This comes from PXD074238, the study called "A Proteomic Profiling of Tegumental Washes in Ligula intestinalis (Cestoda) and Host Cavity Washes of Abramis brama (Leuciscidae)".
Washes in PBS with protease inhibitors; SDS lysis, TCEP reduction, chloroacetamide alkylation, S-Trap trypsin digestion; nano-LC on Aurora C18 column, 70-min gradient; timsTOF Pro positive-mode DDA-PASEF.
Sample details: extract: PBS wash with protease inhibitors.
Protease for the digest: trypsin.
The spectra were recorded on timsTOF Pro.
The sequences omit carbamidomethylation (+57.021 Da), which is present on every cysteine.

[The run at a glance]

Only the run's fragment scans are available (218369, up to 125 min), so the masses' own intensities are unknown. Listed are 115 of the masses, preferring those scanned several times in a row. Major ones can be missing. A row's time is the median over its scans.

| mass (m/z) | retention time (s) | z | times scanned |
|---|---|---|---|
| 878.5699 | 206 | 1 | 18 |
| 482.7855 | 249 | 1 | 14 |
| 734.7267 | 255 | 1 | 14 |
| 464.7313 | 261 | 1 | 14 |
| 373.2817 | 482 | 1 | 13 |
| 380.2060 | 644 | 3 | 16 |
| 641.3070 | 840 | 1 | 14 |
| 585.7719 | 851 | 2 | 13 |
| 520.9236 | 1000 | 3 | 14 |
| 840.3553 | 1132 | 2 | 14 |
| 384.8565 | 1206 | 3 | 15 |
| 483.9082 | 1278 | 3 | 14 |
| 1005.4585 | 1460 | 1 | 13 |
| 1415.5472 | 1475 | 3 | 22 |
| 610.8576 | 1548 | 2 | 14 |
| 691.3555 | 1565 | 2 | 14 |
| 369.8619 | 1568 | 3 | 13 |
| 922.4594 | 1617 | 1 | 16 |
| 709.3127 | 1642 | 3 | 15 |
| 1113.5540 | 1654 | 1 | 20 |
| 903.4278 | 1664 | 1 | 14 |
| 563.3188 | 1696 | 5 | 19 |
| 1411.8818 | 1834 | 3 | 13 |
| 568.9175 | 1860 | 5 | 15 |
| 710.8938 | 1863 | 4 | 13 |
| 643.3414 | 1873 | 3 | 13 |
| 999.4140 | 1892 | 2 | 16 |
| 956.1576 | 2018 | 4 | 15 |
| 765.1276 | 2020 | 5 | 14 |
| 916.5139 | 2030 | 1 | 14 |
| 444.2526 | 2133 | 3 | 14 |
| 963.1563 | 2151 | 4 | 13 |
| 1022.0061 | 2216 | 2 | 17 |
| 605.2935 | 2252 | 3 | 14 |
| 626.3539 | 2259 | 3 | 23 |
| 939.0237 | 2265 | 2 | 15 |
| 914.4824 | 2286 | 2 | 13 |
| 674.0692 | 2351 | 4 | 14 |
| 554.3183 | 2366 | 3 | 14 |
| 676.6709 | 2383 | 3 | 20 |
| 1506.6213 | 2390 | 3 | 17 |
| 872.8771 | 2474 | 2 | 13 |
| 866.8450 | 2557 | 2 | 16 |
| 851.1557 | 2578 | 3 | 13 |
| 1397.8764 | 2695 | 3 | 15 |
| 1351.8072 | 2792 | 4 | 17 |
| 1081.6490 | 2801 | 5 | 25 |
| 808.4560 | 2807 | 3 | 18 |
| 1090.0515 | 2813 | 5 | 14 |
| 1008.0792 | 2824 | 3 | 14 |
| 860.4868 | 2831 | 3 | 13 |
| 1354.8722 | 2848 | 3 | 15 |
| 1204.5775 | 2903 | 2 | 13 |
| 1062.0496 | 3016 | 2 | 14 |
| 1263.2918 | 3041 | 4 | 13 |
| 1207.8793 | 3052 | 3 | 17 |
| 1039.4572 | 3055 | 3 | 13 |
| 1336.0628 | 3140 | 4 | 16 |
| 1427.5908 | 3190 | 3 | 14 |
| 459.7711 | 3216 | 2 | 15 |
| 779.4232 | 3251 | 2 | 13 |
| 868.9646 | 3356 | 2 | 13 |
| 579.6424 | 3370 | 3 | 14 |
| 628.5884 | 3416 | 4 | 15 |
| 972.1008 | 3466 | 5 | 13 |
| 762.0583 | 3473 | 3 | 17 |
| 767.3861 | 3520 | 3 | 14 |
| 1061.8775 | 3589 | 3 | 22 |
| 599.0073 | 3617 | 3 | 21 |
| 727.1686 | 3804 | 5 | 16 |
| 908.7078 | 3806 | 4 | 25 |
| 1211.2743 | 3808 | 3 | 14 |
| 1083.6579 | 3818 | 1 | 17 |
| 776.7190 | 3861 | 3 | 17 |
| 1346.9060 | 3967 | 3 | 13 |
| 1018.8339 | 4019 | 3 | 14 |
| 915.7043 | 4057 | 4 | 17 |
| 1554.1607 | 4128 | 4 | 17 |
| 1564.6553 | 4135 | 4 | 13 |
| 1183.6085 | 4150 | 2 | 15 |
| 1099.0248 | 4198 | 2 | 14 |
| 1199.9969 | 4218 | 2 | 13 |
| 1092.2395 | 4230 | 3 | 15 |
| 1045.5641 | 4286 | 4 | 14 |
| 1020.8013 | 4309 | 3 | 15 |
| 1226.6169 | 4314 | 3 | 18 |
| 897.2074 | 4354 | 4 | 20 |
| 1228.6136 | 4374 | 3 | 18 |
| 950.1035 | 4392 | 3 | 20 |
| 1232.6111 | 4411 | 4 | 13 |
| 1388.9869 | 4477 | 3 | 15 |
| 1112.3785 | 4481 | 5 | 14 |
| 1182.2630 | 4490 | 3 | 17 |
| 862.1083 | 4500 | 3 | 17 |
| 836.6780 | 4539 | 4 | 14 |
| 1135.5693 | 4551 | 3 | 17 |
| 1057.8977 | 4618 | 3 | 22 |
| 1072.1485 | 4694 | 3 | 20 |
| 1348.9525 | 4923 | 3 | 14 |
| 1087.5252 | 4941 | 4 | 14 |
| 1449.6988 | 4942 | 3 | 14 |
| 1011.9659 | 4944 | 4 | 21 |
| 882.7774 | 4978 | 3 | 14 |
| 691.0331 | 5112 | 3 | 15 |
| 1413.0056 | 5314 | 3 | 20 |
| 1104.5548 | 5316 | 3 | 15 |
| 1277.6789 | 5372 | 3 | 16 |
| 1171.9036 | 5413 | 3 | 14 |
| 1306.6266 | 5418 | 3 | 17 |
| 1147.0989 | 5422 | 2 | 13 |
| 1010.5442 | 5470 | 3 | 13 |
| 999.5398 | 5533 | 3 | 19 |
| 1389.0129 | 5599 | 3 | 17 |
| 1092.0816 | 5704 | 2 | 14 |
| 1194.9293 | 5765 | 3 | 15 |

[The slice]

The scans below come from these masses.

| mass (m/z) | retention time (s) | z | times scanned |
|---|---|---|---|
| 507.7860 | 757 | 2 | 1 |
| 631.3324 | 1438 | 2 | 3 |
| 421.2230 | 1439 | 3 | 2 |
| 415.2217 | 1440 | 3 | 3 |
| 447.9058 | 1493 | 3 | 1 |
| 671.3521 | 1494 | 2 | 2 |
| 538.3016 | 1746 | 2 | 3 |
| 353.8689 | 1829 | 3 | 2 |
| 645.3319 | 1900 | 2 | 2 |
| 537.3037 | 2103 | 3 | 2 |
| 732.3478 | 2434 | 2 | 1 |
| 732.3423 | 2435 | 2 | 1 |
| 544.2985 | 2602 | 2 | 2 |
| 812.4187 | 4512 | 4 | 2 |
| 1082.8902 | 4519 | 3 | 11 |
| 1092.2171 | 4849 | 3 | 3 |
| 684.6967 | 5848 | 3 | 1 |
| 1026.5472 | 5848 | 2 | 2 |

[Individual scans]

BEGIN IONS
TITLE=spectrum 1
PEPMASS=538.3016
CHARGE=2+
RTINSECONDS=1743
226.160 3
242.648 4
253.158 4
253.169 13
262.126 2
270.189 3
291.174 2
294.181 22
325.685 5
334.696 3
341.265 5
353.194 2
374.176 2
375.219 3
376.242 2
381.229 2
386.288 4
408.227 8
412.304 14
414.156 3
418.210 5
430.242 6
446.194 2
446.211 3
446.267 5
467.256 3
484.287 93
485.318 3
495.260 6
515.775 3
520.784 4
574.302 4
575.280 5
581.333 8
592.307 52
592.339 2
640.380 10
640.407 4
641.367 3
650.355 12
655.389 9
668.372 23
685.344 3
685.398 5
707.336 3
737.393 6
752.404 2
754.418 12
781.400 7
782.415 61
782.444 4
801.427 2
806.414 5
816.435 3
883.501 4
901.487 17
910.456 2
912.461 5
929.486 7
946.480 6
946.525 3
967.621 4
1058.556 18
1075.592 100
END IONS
Fragment annotation: none
Match: unidentified

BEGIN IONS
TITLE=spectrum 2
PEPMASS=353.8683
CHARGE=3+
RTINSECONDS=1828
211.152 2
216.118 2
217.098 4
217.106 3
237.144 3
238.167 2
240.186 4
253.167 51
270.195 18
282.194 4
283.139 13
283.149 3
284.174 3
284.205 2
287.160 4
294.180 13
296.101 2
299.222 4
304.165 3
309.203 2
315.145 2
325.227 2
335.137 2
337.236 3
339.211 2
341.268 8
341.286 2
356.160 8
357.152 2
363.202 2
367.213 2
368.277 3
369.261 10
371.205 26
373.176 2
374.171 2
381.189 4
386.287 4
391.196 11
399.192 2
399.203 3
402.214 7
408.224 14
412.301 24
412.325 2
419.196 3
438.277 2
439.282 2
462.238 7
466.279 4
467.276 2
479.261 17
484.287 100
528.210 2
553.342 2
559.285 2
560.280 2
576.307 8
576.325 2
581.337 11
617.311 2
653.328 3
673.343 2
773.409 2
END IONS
Fragment annotation:
* 253.167 = b2-NH3
* 270.195 = b2
* 283.139 = internal PAN
* 294.180 = y2
* 341.268 = a3
* 369.261 = b3
* 371.205 = internal RVD
* 391.196 = y3-NH3
* 408.224 = y3
* 462.238 = y4-NH3
* 466.279 = b4-H2O
* 479.261 = y4
* 484.287 = b4
* 553.342 = a5
* 559.285 = y5-NH3
* 576.307 = y5
* 581.337 = b5
Match: LRVDPANFK 0.99

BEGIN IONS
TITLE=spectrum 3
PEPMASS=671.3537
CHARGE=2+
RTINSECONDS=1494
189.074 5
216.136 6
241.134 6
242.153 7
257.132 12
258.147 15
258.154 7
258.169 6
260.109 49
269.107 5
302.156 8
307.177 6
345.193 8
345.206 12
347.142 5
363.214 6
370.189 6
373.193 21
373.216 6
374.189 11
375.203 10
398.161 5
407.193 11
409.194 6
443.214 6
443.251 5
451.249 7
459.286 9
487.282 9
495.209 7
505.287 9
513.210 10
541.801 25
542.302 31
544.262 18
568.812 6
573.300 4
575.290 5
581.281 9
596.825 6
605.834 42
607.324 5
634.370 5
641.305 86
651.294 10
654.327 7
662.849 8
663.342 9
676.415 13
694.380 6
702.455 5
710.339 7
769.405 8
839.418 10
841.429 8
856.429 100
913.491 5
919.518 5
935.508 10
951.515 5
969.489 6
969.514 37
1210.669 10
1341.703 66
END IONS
Fragment annotation:
* 258.147 = y2-H2O
* 260.109 = b3
* 269.107 = internal HM
* 345.193 = a4
* 363.214 = internal KPH
* 373.193 = b4
* 407.193 = y3
* 541.801 = y9++
* 542.302 = y9++ M+1
* 544.262 = y4
* 568.812 = y10-NH3++
* 573.300 = b6
* 596.825 = y11-H2O++
* 605.834 = y11++
* 641.305 = y5
* 662.849 = parent-NH3++
* 769.405 = y6
* 839.418 = y7-NH3
* 856.429 = y7
* 935.508 = b9
* 951.515 = y8-H2O
* 969.514 = y8
* 1210.669 = y11
* 1341.703 = parent
Match: MGALISKPHMEK 0.99

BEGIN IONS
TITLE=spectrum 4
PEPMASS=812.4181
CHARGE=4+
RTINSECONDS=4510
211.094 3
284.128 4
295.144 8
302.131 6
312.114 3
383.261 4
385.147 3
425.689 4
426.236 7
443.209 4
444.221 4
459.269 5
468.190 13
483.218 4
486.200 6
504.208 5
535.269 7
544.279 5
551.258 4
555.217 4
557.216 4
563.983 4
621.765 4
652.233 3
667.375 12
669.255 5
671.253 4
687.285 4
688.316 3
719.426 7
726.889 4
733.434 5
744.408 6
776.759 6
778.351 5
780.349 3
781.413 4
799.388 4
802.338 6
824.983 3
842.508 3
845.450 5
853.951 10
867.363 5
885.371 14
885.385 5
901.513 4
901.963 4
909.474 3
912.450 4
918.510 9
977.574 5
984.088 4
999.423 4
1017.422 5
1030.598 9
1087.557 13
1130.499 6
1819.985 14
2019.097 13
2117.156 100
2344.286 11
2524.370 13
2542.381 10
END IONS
Fragment annotation:
* 385.147 = b3-H2O
* 426.236 = internal PTNL
* 486.200 = b4-H2O
* 504.208 = b4
* 535.269 = y4
* 544.279 = y9++
* 667.375 = internal PTVLQQ
* 778.351 = y6
* 781.413 = y13-NH3++
* 802.338 = b7
* 845.450 = y14-NH3++
* 853.951 = y14++
* 885.371 = b8-H2O
* 999.423 = b9-H2O
* 1017.422 = b9
* 1087.557 = y9
* 1819.985 = y15
* 2117.156 = y18
* 2344.286 = y20
* 2524.370 = y22-H2O
* 2542.381 = y22
Match: ESWTSNPTNLPTVLQQIHLPIVDQSICR 0.90

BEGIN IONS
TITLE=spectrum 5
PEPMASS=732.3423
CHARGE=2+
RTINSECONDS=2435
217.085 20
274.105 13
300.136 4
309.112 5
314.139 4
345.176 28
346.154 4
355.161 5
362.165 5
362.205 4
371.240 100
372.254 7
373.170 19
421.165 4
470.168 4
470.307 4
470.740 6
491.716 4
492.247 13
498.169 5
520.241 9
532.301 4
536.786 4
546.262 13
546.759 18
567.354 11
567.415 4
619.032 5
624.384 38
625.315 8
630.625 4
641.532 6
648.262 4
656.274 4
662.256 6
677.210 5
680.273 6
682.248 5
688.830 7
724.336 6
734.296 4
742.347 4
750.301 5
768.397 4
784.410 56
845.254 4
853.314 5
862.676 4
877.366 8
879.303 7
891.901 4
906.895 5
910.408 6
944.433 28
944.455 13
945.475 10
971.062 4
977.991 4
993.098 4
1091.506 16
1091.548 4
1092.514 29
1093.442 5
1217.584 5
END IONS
Fragment annotation:
* 217.085 = b2
* 274.105 = b3
* 345.176 = a4
* 355.161 = b4-H2O
* 371.240 = y3
* 373.170 = b4
* 470.307 = y4
* 492.247 = a5
* 520.241 = b5
* 546.262 = y9++
* 567.354 = y5
* 624.384 = y6
* 662.256 = b6-H2O
* 680.273 = b6
* 688.830 = y12++
* 784.410 = y7
* 879.303 = b8-H2O
* 944.433 = y8
* 1091.506 = y9
* 1093.442 = b10
Match: SEGVFCCGPVPVR 0.99

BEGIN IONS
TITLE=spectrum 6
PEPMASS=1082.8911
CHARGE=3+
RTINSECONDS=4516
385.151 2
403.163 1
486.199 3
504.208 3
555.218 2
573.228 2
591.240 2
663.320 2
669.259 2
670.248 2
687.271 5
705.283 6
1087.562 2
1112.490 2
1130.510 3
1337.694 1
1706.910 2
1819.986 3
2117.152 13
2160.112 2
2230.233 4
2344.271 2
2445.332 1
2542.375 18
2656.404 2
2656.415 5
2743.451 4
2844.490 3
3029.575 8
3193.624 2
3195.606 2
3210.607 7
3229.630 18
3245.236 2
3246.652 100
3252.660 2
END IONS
The same neutral mass as scan 4, at another charge and at about the same time. The peaks in common include that scan's b4, y9, y15, y18, y20 and y22.
Fragment annotation:
* 385.151 = b3-H2O
* 403.163 = b3
* 486.199 = b4-H2O
* 504.208 = b4
* 573.228 = b5-H2O
* 591.240 = b5
* 663.320 = y5
* 687.271 = b6-H2O
* 705.283 = b6
* 1087.562 = y9
* 1112.490 = b10-H2O
* 1130.510 = b10
* 1337.694 = y11
* 1706.910 = y14
* 1819.986 = y15
* 2117.152 = y18
* 2160.112 = b19
* 2230.233 = y19
* 2344.271 = y20
* 2445.332 = y21
* 2542.375 = y22
* 2656.415 = y23
* 2743.451 = y24
* 2844.490 = y25
* 3246.652 = parent
Match: ESWTSNPTNLPTVLQQIHLPIVDQSICR 0.90

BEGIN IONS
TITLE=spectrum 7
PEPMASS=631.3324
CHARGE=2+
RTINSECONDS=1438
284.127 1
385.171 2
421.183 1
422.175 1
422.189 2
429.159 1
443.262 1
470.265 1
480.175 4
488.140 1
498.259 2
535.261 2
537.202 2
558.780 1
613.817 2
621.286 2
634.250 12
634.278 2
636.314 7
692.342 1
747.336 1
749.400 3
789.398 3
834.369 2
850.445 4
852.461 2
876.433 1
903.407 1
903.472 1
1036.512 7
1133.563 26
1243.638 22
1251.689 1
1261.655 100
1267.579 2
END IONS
Fragment annotation:
* 385.171 = internal PGET
* 498.259 = internal PGETL
* 535.261 = y4
* 636.314 = y5
* 749.400 = y6
* 850.445 = y7
* 1036.512 = y9
* 1133.563 = y10
* 1261.655 = parent
Match: KPGETLTLSCR 0.99

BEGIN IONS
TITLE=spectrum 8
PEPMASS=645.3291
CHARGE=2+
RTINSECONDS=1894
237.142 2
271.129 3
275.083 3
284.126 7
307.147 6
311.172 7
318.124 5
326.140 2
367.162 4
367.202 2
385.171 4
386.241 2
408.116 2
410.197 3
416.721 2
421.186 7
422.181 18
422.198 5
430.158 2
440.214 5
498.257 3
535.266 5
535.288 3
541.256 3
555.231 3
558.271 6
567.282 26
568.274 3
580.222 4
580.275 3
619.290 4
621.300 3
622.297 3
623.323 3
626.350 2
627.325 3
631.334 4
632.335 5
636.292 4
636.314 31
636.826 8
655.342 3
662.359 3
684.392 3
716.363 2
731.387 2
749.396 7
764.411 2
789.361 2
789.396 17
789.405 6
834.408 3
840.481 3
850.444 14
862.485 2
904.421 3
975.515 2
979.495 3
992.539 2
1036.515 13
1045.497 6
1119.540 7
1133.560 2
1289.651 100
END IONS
Relative to scan 7, this peptide measures about 27.99 Da heavier. The peaks in common include scan 7's y4, y5, y6, y7, y9 and y10.
Fragment annotation:
* 311.172 = b3
* 318.124 = y2-NH3
* 385.171 = internal PGET
* 416.721 = y7-H2O++
* 422.181 = y3
* 422.198 = b4-H2O
* 440.214 = b4
* 498.257 = internal PGETL
* 535.266 = y4
* 541.256 = b5
* 558.271 = b10++
* 567.282 = y10++
* 619.290 = y5-NH3
* 636.314 = y5
* 636.826 = parent-NH3++
* 731.387 = y6-H2O
* 749.396 = y6
* 850.444 = y7
* 979.495 = y8
* 1036.515 = y9
* 1133.560 = y10
* 1289.651 = parent
Match: [Formyl]-KPGETLTLSCR 0.65 or K[Formyl]PGETLTLSCR 0.25
Localization is not certain.

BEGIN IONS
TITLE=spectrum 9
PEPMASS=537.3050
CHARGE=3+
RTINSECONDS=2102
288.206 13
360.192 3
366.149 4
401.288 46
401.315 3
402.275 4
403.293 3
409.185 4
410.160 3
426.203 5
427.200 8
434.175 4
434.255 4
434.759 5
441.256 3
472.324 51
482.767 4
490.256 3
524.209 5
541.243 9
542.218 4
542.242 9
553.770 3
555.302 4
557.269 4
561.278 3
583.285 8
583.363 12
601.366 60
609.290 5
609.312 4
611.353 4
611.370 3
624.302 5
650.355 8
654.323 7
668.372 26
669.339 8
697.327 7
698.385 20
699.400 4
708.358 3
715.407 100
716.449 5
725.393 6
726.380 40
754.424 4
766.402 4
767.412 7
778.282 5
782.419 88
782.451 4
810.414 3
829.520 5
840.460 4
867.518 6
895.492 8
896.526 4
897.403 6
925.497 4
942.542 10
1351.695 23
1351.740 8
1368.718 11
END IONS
Fragment annotation:
* 288.206 = y2
* 401.288 = y3
* 472.324 = y4
* 561.278 = b11-NH3++
* 583.363 = y5-H2O
* 601.366 = y5
* 650.355 = b7-H2O
* 668.372 = b7
* 698.385 = y6-NH3
* 715.407 = y6
* 754.424 = a8
* 782.419 = b8
* 895.492 = b9
* 925.497 = y8-NH3
* 942.542 = y8
* 1351.695 = y13-NH3
* 1368.718 = y13
Match: IKPNGGTNINEALLR 0.99

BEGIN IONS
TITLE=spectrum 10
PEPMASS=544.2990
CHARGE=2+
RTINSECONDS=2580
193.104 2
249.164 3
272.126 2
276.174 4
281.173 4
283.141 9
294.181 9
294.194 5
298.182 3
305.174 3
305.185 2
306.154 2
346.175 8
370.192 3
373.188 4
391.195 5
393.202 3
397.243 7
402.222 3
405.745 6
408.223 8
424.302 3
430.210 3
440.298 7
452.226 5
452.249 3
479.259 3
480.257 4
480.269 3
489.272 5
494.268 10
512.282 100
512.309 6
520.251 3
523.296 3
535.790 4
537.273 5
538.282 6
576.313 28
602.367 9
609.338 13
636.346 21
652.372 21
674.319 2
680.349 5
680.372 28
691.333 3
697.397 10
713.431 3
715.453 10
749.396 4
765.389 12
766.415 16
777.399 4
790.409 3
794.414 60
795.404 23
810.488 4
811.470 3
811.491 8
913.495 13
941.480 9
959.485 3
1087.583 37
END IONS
Against scan 2, the neutral mass is about 28.00 Da heavier. Shared peaks include scan 2's y2, y3, y4 and y5. Moved by the same mass: scan 2's b4 to 512.282, b5 to 609.338.
Fragment annotation:
* 283.141 = internal PAN
* 294.181 = y2
* 298.182 = b2
* 305.174 = b5++
* 346.175 = y6++
* 391.195 = y3-NH3
* 408.223 = y3
* 430.210 = internal PANF
* 479.259 = y4
* 494.268 = b4-H2O
* 512.282 = b4
* 535.790 = parent-NH3++
* 576.313 = y5
* 609.338 = b5
* 652.372 = a6
* 674.319 = y6-NH3
* 680.372 = b6
* 691.333 = y6
* 766.415 = a7
* 777.399 = b7-NH3
* 790.409 = y7
* 794.414 = b7
* 941.480 = b8
* 1087.583 = parent
Match: [Formyl]-LRVDPANFK 0.85

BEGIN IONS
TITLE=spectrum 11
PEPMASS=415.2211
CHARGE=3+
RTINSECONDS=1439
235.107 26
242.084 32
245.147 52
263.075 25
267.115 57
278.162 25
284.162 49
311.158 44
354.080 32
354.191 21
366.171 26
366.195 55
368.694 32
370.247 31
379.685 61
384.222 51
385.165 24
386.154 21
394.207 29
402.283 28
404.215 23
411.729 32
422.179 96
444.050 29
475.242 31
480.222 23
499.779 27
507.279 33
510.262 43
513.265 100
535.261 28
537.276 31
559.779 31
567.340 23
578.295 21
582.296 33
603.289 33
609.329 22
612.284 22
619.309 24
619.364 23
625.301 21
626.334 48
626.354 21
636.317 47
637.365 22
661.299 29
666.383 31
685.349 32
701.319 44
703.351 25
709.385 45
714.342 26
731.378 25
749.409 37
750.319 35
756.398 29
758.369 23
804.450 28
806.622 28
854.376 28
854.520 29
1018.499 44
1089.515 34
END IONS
Relative to scan 7, this peptide measures about 18.01 Da lighter. Shared peaks include that scan's y4. Moved by the same mass: scan 7's y6 to 731.378, y9 to 1018.499.
Fragment annotation:
* 366.195 = y6++
* 394.207 = b4-H2O
* 422.179 = y3
* 513.265 = b5
* 535.261 = y4
* 609.329 = b6-NH3
* 626.354 = b6
* 709.385 = b7
* 731.378 = y6
* 804.450 = b8-H2O
* 1018.499 = y9
Match: KPGETLT[Dehydrated]LSCR 0.65 or KPGE[Dehydrated]TLTLSCR 0.05
Localization is not certain.

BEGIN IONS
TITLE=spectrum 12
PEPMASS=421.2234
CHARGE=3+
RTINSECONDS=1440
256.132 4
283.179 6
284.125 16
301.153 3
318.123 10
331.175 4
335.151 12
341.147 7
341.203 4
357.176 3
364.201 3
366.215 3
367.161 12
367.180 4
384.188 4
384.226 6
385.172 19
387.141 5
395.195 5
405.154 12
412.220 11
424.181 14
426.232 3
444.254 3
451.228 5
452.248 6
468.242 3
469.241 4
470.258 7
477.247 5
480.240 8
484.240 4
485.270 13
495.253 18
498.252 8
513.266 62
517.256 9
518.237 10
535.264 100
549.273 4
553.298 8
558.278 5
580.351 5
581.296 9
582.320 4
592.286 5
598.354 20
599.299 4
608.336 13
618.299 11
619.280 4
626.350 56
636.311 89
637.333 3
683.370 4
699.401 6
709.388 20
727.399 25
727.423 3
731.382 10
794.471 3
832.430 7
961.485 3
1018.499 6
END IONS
Fragment annotation:
* 283.179 = b3
* 284.125 = internal PGE
* 318.123 = y2-NH3
* 335.151 = y2
* 364.201 = b7++
* 384.226 = a4
* 385.172 = internal PGET
* 395.195 = b4-NH3
* 405.154 = y3-NH3
* 412.220 = b4
* 485.270 = a5
* 495.253 = b5-H2O
* 498.252 = internal PGETL
* 513.266 = b5
* 517.256 = y4-H2O
* 518.237 = y4-NH3
* 535.264 = y4
* 558.278 = y10-H2O++
* 598.354 = a6
* 599.299 = internal PGETLT
* 608.336 = b6-H2O
* 618.299 = y5-H2O
* 619.280 = y5-NH3
* 626.350 = b6
* 636.311 = y5
* 699.401 = a7
* 709.388 = b7-H2O
* 727.399 = b7
* 731.382 = y6-H2O
* 832.430 = y7-H2O
* 961.485 = y8-H2O
* 1018.499 = y9-H2O
Match: KPGETLTLSCR 0.99

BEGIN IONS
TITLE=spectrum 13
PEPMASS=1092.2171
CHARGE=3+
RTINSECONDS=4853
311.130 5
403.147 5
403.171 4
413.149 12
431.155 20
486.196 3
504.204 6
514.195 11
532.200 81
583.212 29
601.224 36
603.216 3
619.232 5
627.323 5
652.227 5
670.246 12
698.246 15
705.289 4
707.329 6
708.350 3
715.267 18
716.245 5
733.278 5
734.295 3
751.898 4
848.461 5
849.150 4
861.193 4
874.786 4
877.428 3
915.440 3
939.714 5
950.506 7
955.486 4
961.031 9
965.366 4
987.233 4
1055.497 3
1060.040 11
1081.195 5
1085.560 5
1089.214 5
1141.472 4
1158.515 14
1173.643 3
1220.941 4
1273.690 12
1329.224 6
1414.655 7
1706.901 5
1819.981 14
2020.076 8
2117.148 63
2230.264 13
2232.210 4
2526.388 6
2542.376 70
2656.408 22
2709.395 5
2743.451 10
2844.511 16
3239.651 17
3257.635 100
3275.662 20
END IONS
Fragment annotation:
* 413.149 = b3-H2O
* 431.155 = b3
* 504.204 = a4
* 514.195 = b4-H2O
* 532.200 = b4
* 601.224 = b5-H2O
* 619.232 = b5
* 715.267 = b6-H2O
* 716.245 = b6-NH3
* 733.278 = b6
* 877.428 = y7
* 1085.560 = b19-H2O++
* 1141.472 = b10-NH3
* 1158.515 = b10
* 1706.901 = y14
* 1819.981 = y15
* 2020.076 = y17
* 2117.148 = y18
* 2230.264 = y19
* 2542.376 = y22
* 2656.408 = y23
* 2743.451 = y24
* 2844.511 = y25
Match: [Formyl]-ESWTSNPTNLPTVLQQIHLPIVDQSICR 0.35

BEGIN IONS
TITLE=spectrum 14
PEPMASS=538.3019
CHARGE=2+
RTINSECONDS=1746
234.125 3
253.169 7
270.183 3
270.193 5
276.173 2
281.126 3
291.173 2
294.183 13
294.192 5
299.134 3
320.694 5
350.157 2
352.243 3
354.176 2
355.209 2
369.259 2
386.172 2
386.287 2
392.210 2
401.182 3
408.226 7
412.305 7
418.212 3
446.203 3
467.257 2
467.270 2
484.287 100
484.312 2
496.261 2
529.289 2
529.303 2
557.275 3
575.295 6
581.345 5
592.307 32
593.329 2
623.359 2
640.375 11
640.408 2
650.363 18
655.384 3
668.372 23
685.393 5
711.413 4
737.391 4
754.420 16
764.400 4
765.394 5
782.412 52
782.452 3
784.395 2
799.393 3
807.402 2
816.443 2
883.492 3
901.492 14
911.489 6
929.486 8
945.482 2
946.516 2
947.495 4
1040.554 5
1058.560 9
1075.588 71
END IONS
Fragment annotation: none
Match: not identified

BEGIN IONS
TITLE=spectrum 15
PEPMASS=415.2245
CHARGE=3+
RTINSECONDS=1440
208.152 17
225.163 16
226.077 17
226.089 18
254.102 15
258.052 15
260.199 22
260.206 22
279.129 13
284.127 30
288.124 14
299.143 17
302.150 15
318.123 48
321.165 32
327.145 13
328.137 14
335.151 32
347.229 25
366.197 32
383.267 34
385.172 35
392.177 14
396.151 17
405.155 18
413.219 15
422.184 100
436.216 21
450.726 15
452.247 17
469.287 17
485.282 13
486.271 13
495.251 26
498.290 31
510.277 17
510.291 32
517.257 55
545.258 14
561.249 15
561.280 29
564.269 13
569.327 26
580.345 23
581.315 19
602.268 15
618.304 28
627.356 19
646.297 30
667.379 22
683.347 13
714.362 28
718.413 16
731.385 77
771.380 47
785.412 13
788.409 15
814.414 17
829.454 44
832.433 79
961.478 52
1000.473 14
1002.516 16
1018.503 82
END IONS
Fragment annotation:
* 318.123 = y2-NH3
* 321.165 = y8+++
* 335.151 = y2
* 366.197 = y6++
* 385.172 = internal PGET
* 405.155 = y3-NH3
* 422.184 = y3
* 495.251 = b5-H2O
* 517.257 = y4-H2O
* 618.304 = y5
* 714.362 = y6-NH3
* 731.385 = y6
* 814.414 = y7-H2O
* 832.433 = y7
* 961.478 = y8
* 1000.473 = y9-H2O
* 1018.503 = y9
Match: KPGETLT[Dehydrated]LSCR 0.35

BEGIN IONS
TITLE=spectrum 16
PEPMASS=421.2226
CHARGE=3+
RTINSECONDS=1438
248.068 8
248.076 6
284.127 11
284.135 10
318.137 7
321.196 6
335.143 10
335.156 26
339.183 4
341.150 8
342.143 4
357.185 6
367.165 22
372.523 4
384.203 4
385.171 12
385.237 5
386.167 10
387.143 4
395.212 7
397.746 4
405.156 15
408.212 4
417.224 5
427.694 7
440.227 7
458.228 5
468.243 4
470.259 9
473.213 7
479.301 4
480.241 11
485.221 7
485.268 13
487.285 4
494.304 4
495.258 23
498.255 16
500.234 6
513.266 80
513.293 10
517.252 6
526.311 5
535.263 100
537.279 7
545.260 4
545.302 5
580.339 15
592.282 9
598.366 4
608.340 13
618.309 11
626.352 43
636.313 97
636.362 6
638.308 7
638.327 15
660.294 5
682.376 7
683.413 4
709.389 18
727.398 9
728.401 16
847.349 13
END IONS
The same precursor as scan 12 and at about the same time. Recurring here: scan 12's b5, b6, b7, y4 and y5.
Fragment annotation:
* 248.068 = internal SC
* 385.171 = internal PGET
* 405.156 = y3-NH3
* 485.268 = a5
* 495.258 = b5-H2O
* 498.255 = internal PGETL
* 513.266 = b5
* 517.252 = y4-H2O
* 535.263 = y4
* 608.340 = b6-H2O
* 618.309 = y5-H2O
* 626.352 = b6
* 636.313 = y5
* 709.389 = b7-H2O
* 727.398 = b7
Match: KPGETLTLSCR 0.90

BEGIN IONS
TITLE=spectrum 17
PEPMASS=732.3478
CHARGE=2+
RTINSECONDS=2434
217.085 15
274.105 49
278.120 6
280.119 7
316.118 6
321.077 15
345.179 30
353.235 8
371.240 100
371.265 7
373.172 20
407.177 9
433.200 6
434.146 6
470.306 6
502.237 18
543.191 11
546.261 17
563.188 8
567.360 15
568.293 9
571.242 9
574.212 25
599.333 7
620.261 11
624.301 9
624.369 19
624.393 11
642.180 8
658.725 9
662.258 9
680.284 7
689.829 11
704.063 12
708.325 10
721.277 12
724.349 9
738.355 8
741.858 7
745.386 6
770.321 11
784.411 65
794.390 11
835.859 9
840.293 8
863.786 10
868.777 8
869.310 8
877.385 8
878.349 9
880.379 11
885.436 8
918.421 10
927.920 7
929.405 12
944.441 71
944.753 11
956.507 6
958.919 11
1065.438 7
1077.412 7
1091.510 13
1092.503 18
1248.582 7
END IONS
Same precursor as scan 5 and at about the same time. Recurring here: scan 5's y3, y4, y5, y6, y7, y8, y9 and y9++.
Fragment annotation:
* 217.085 = b2
* 274.105 = b3
* 345.179 = a4
* 371.240 = y3
* 373.172 = b4
* 407.177 = internal VFC
* 470.306 = y4
* 502.237 = b5-H2O
* 546.261 = y9++
* 567.360 = y5
* 624.301 = y11++
* 624.393 = y6
* 662.258 = b6-H2O
* 680.284 = b6
* 784.411 = y7
* 840.293 = b7
* 944.441 = y8
* 1091.510 = y9
Match: SEGVFCCGPVPVR 0.99

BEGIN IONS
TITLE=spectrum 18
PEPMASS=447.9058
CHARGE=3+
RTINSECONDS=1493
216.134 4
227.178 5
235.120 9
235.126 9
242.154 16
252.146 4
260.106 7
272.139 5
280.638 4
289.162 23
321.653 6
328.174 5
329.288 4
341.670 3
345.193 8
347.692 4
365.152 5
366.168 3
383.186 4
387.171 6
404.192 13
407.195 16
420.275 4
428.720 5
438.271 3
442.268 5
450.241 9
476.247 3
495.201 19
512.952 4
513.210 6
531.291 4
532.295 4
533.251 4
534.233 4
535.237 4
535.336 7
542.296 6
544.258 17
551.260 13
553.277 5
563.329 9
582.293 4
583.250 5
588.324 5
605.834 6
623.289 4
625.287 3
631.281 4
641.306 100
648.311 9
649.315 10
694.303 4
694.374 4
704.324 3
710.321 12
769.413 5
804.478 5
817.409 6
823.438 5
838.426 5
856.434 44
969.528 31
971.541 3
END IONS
Same neutral mass as scan 3, at another charge and at about the same time. Shared peaks include scan 3's b3, y3, y4, y5, y7 and y11++.
Fragment annotation:
* 216.134 = internal SK
* 235.120 = internal PH
* 260.106 = b3
* 407.195 = y3
* 428.720 = y7++
* 495.201 = internal PHME
* 544.258 = y4
* 605.834 = y11++
* 641.306 = y5
* 838.426 = y7-H2O
* 856.434 = y7
Match: MGALISKPHMEK 0.99

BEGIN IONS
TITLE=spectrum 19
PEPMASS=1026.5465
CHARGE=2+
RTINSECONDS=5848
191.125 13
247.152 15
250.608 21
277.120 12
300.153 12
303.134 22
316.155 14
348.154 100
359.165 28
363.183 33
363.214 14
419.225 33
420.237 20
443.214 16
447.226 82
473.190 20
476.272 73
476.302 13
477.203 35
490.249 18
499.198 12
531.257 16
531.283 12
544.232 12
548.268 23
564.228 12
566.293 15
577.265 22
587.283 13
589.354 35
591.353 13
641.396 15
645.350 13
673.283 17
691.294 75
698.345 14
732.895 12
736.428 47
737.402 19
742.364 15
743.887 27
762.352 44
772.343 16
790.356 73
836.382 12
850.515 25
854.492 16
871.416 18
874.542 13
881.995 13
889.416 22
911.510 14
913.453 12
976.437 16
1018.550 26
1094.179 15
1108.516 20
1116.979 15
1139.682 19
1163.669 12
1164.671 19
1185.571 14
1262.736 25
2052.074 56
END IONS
Fragment annotation: none
Match: no reliable match

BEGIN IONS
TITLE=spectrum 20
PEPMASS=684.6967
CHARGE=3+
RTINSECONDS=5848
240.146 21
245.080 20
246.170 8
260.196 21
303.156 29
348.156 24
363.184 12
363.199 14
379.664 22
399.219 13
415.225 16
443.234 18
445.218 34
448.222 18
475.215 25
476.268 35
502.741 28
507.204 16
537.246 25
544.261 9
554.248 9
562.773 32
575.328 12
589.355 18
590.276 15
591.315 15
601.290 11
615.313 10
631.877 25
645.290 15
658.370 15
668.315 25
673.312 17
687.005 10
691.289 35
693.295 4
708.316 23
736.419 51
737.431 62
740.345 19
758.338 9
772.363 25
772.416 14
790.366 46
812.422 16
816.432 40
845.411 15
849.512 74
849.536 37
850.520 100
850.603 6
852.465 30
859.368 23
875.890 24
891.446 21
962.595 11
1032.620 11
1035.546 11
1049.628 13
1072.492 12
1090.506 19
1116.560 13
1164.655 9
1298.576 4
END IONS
Fragment annotation: none
Match: none found

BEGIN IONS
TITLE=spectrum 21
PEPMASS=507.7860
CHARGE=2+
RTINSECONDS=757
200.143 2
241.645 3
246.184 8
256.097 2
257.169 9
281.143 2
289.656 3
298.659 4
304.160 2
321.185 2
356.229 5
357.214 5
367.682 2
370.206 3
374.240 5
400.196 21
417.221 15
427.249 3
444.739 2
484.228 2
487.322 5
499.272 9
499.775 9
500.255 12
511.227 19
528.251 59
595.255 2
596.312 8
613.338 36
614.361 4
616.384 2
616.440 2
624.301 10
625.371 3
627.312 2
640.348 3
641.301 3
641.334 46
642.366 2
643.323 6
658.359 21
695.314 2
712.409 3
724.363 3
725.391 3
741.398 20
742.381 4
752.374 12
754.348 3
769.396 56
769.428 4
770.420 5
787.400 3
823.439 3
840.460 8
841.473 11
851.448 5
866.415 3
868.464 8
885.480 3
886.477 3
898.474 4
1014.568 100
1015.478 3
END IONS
Fragment annotation:
* 246.184 = y2
* 356.229 = y3-H2O
* 357.214 = y3-NH3
* 370.206 = internal QLQ
* 374.240 = y3
* 400.196 = b3
* 487.322 = y4
* 499.272 = parent-NH3++
* 499.775 = parent-NH3++ M+1
* 500.255 = a4
* 511.227 = b4-NH3
* 528.251 = b4
* 613.338 = a5
* 624.301 = b5-NH3
* 641.334 = b5
* 741.398 = a6
* 752.374 = b6-NH3
* 769.396 = b6
* 840.460 = y7-H2O
* 851.448 = b7-NH3
* 868.464 = b7
* 1014.568 = parent
Match: RNEQLQVK 0.98

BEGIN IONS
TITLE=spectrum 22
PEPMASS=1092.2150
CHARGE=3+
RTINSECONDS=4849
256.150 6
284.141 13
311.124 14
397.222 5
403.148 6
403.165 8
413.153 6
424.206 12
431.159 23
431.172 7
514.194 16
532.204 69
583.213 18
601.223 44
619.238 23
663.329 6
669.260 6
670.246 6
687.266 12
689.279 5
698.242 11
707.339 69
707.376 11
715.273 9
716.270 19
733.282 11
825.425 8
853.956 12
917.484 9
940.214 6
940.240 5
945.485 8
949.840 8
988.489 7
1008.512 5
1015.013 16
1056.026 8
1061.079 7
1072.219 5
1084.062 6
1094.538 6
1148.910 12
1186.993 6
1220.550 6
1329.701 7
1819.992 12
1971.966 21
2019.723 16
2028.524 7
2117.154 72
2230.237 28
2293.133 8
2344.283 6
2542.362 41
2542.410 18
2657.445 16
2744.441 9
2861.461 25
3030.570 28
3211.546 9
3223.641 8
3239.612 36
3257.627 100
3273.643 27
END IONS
Fragment annotation:
* 403.165 = a3
* 413.153 = b3-H2O
* 431.159 = b3
* 514.194 = b4-H2O
* 532.204 = b4
* 601.223 = b5-H2O
* 619.238 = b5
* 663.329 = y5
* 715.273 = b6-H2O
* 733.282 = b6
* 853.956 = y14++
* 1094.538 = b19++
* 1819.992 = y15
* 2117.154 = y18
* 2230.237 = y19
* 2344.283 = y20
* 2542.362 = y22
* 3030.570 = y26
Match: [Formyl]-ESWTSNPTNLPTVLQQIHLPIVDQSICR 0.40

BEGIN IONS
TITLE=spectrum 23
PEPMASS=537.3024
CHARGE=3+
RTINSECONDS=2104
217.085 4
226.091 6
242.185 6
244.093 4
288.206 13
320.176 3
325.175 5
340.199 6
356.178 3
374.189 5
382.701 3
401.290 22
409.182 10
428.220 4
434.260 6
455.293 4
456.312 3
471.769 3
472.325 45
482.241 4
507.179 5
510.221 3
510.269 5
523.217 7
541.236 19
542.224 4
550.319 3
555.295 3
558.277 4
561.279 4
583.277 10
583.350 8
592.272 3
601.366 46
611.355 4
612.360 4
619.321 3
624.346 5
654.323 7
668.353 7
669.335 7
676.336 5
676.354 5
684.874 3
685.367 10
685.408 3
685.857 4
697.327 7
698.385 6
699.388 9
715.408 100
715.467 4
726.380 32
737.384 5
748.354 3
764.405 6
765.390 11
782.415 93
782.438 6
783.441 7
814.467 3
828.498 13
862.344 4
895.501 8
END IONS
The same precursor as scan 9 and at about the same time. Shared peaks include that scan's b8, b9, y2, y3, y4, y5 and y6.
Fragment annotation:
* 242.185 = b2
* 244.093 = internal NE
* 288.206 = y2
* 340.199 = internal KPN
* 382.701 = b8-H2O++
* 401.290 = y3
* 455.293 = y4-NH3
* 471.769 = y8++
* 472.325 = y4
* 541.236 = internal PNGGTN
* 561.279 = b11-NH3++
* 583.350 = y5-H2O
* 601.366 = y5
* 676.354 = y13-NH3++
* 684.874 = y13++
* 698.385 = y6-NH3
* 715.408 = y6
* 764.405 = b8-H2O
* 765.390 = b8-NH3
* 782.415 = b8
* 828.498 = y7
* 895.501 = b9
Match: IKPNGGTNINEALLR 0.99

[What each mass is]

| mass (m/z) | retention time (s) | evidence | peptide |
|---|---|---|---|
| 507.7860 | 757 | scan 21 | RNEQLQVK |
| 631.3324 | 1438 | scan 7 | KPGETLTLSCR |
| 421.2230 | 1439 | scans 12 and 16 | KPGETLTLSCR |
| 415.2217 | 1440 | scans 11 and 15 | KPGETLT[Dehydrated]LSCR (uncertain) |
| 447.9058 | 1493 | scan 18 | MGALISKPHMEK |
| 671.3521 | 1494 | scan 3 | MGALISKPHMEK |
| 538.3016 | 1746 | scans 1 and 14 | not assigned |
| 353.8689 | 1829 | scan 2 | LRVDPANFK |
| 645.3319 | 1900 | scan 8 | [Formyl]-KPGETLTLSCR (site uncertain) |
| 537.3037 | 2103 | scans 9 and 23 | IKPNGGTNINEALLR |
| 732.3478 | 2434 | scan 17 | SEGVFCCGPVPVR |
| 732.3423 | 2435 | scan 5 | SEGVFCCGPVPVR |
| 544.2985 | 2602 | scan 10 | [Formyl]-LRVDPANFK |
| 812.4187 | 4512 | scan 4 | ESWTSNPTNLPTVLQQIHLPIVDQSICR |
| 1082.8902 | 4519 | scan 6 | ESWTSNPTNLPTVLQQIHLPIVDQSICR |
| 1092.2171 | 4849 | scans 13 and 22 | [Formyl]-ESWTSNPTNLPTVLQQIHLPIVDQSICR (only a guess) |
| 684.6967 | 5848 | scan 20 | not assigned |
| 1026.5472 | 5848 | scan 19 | not assigned |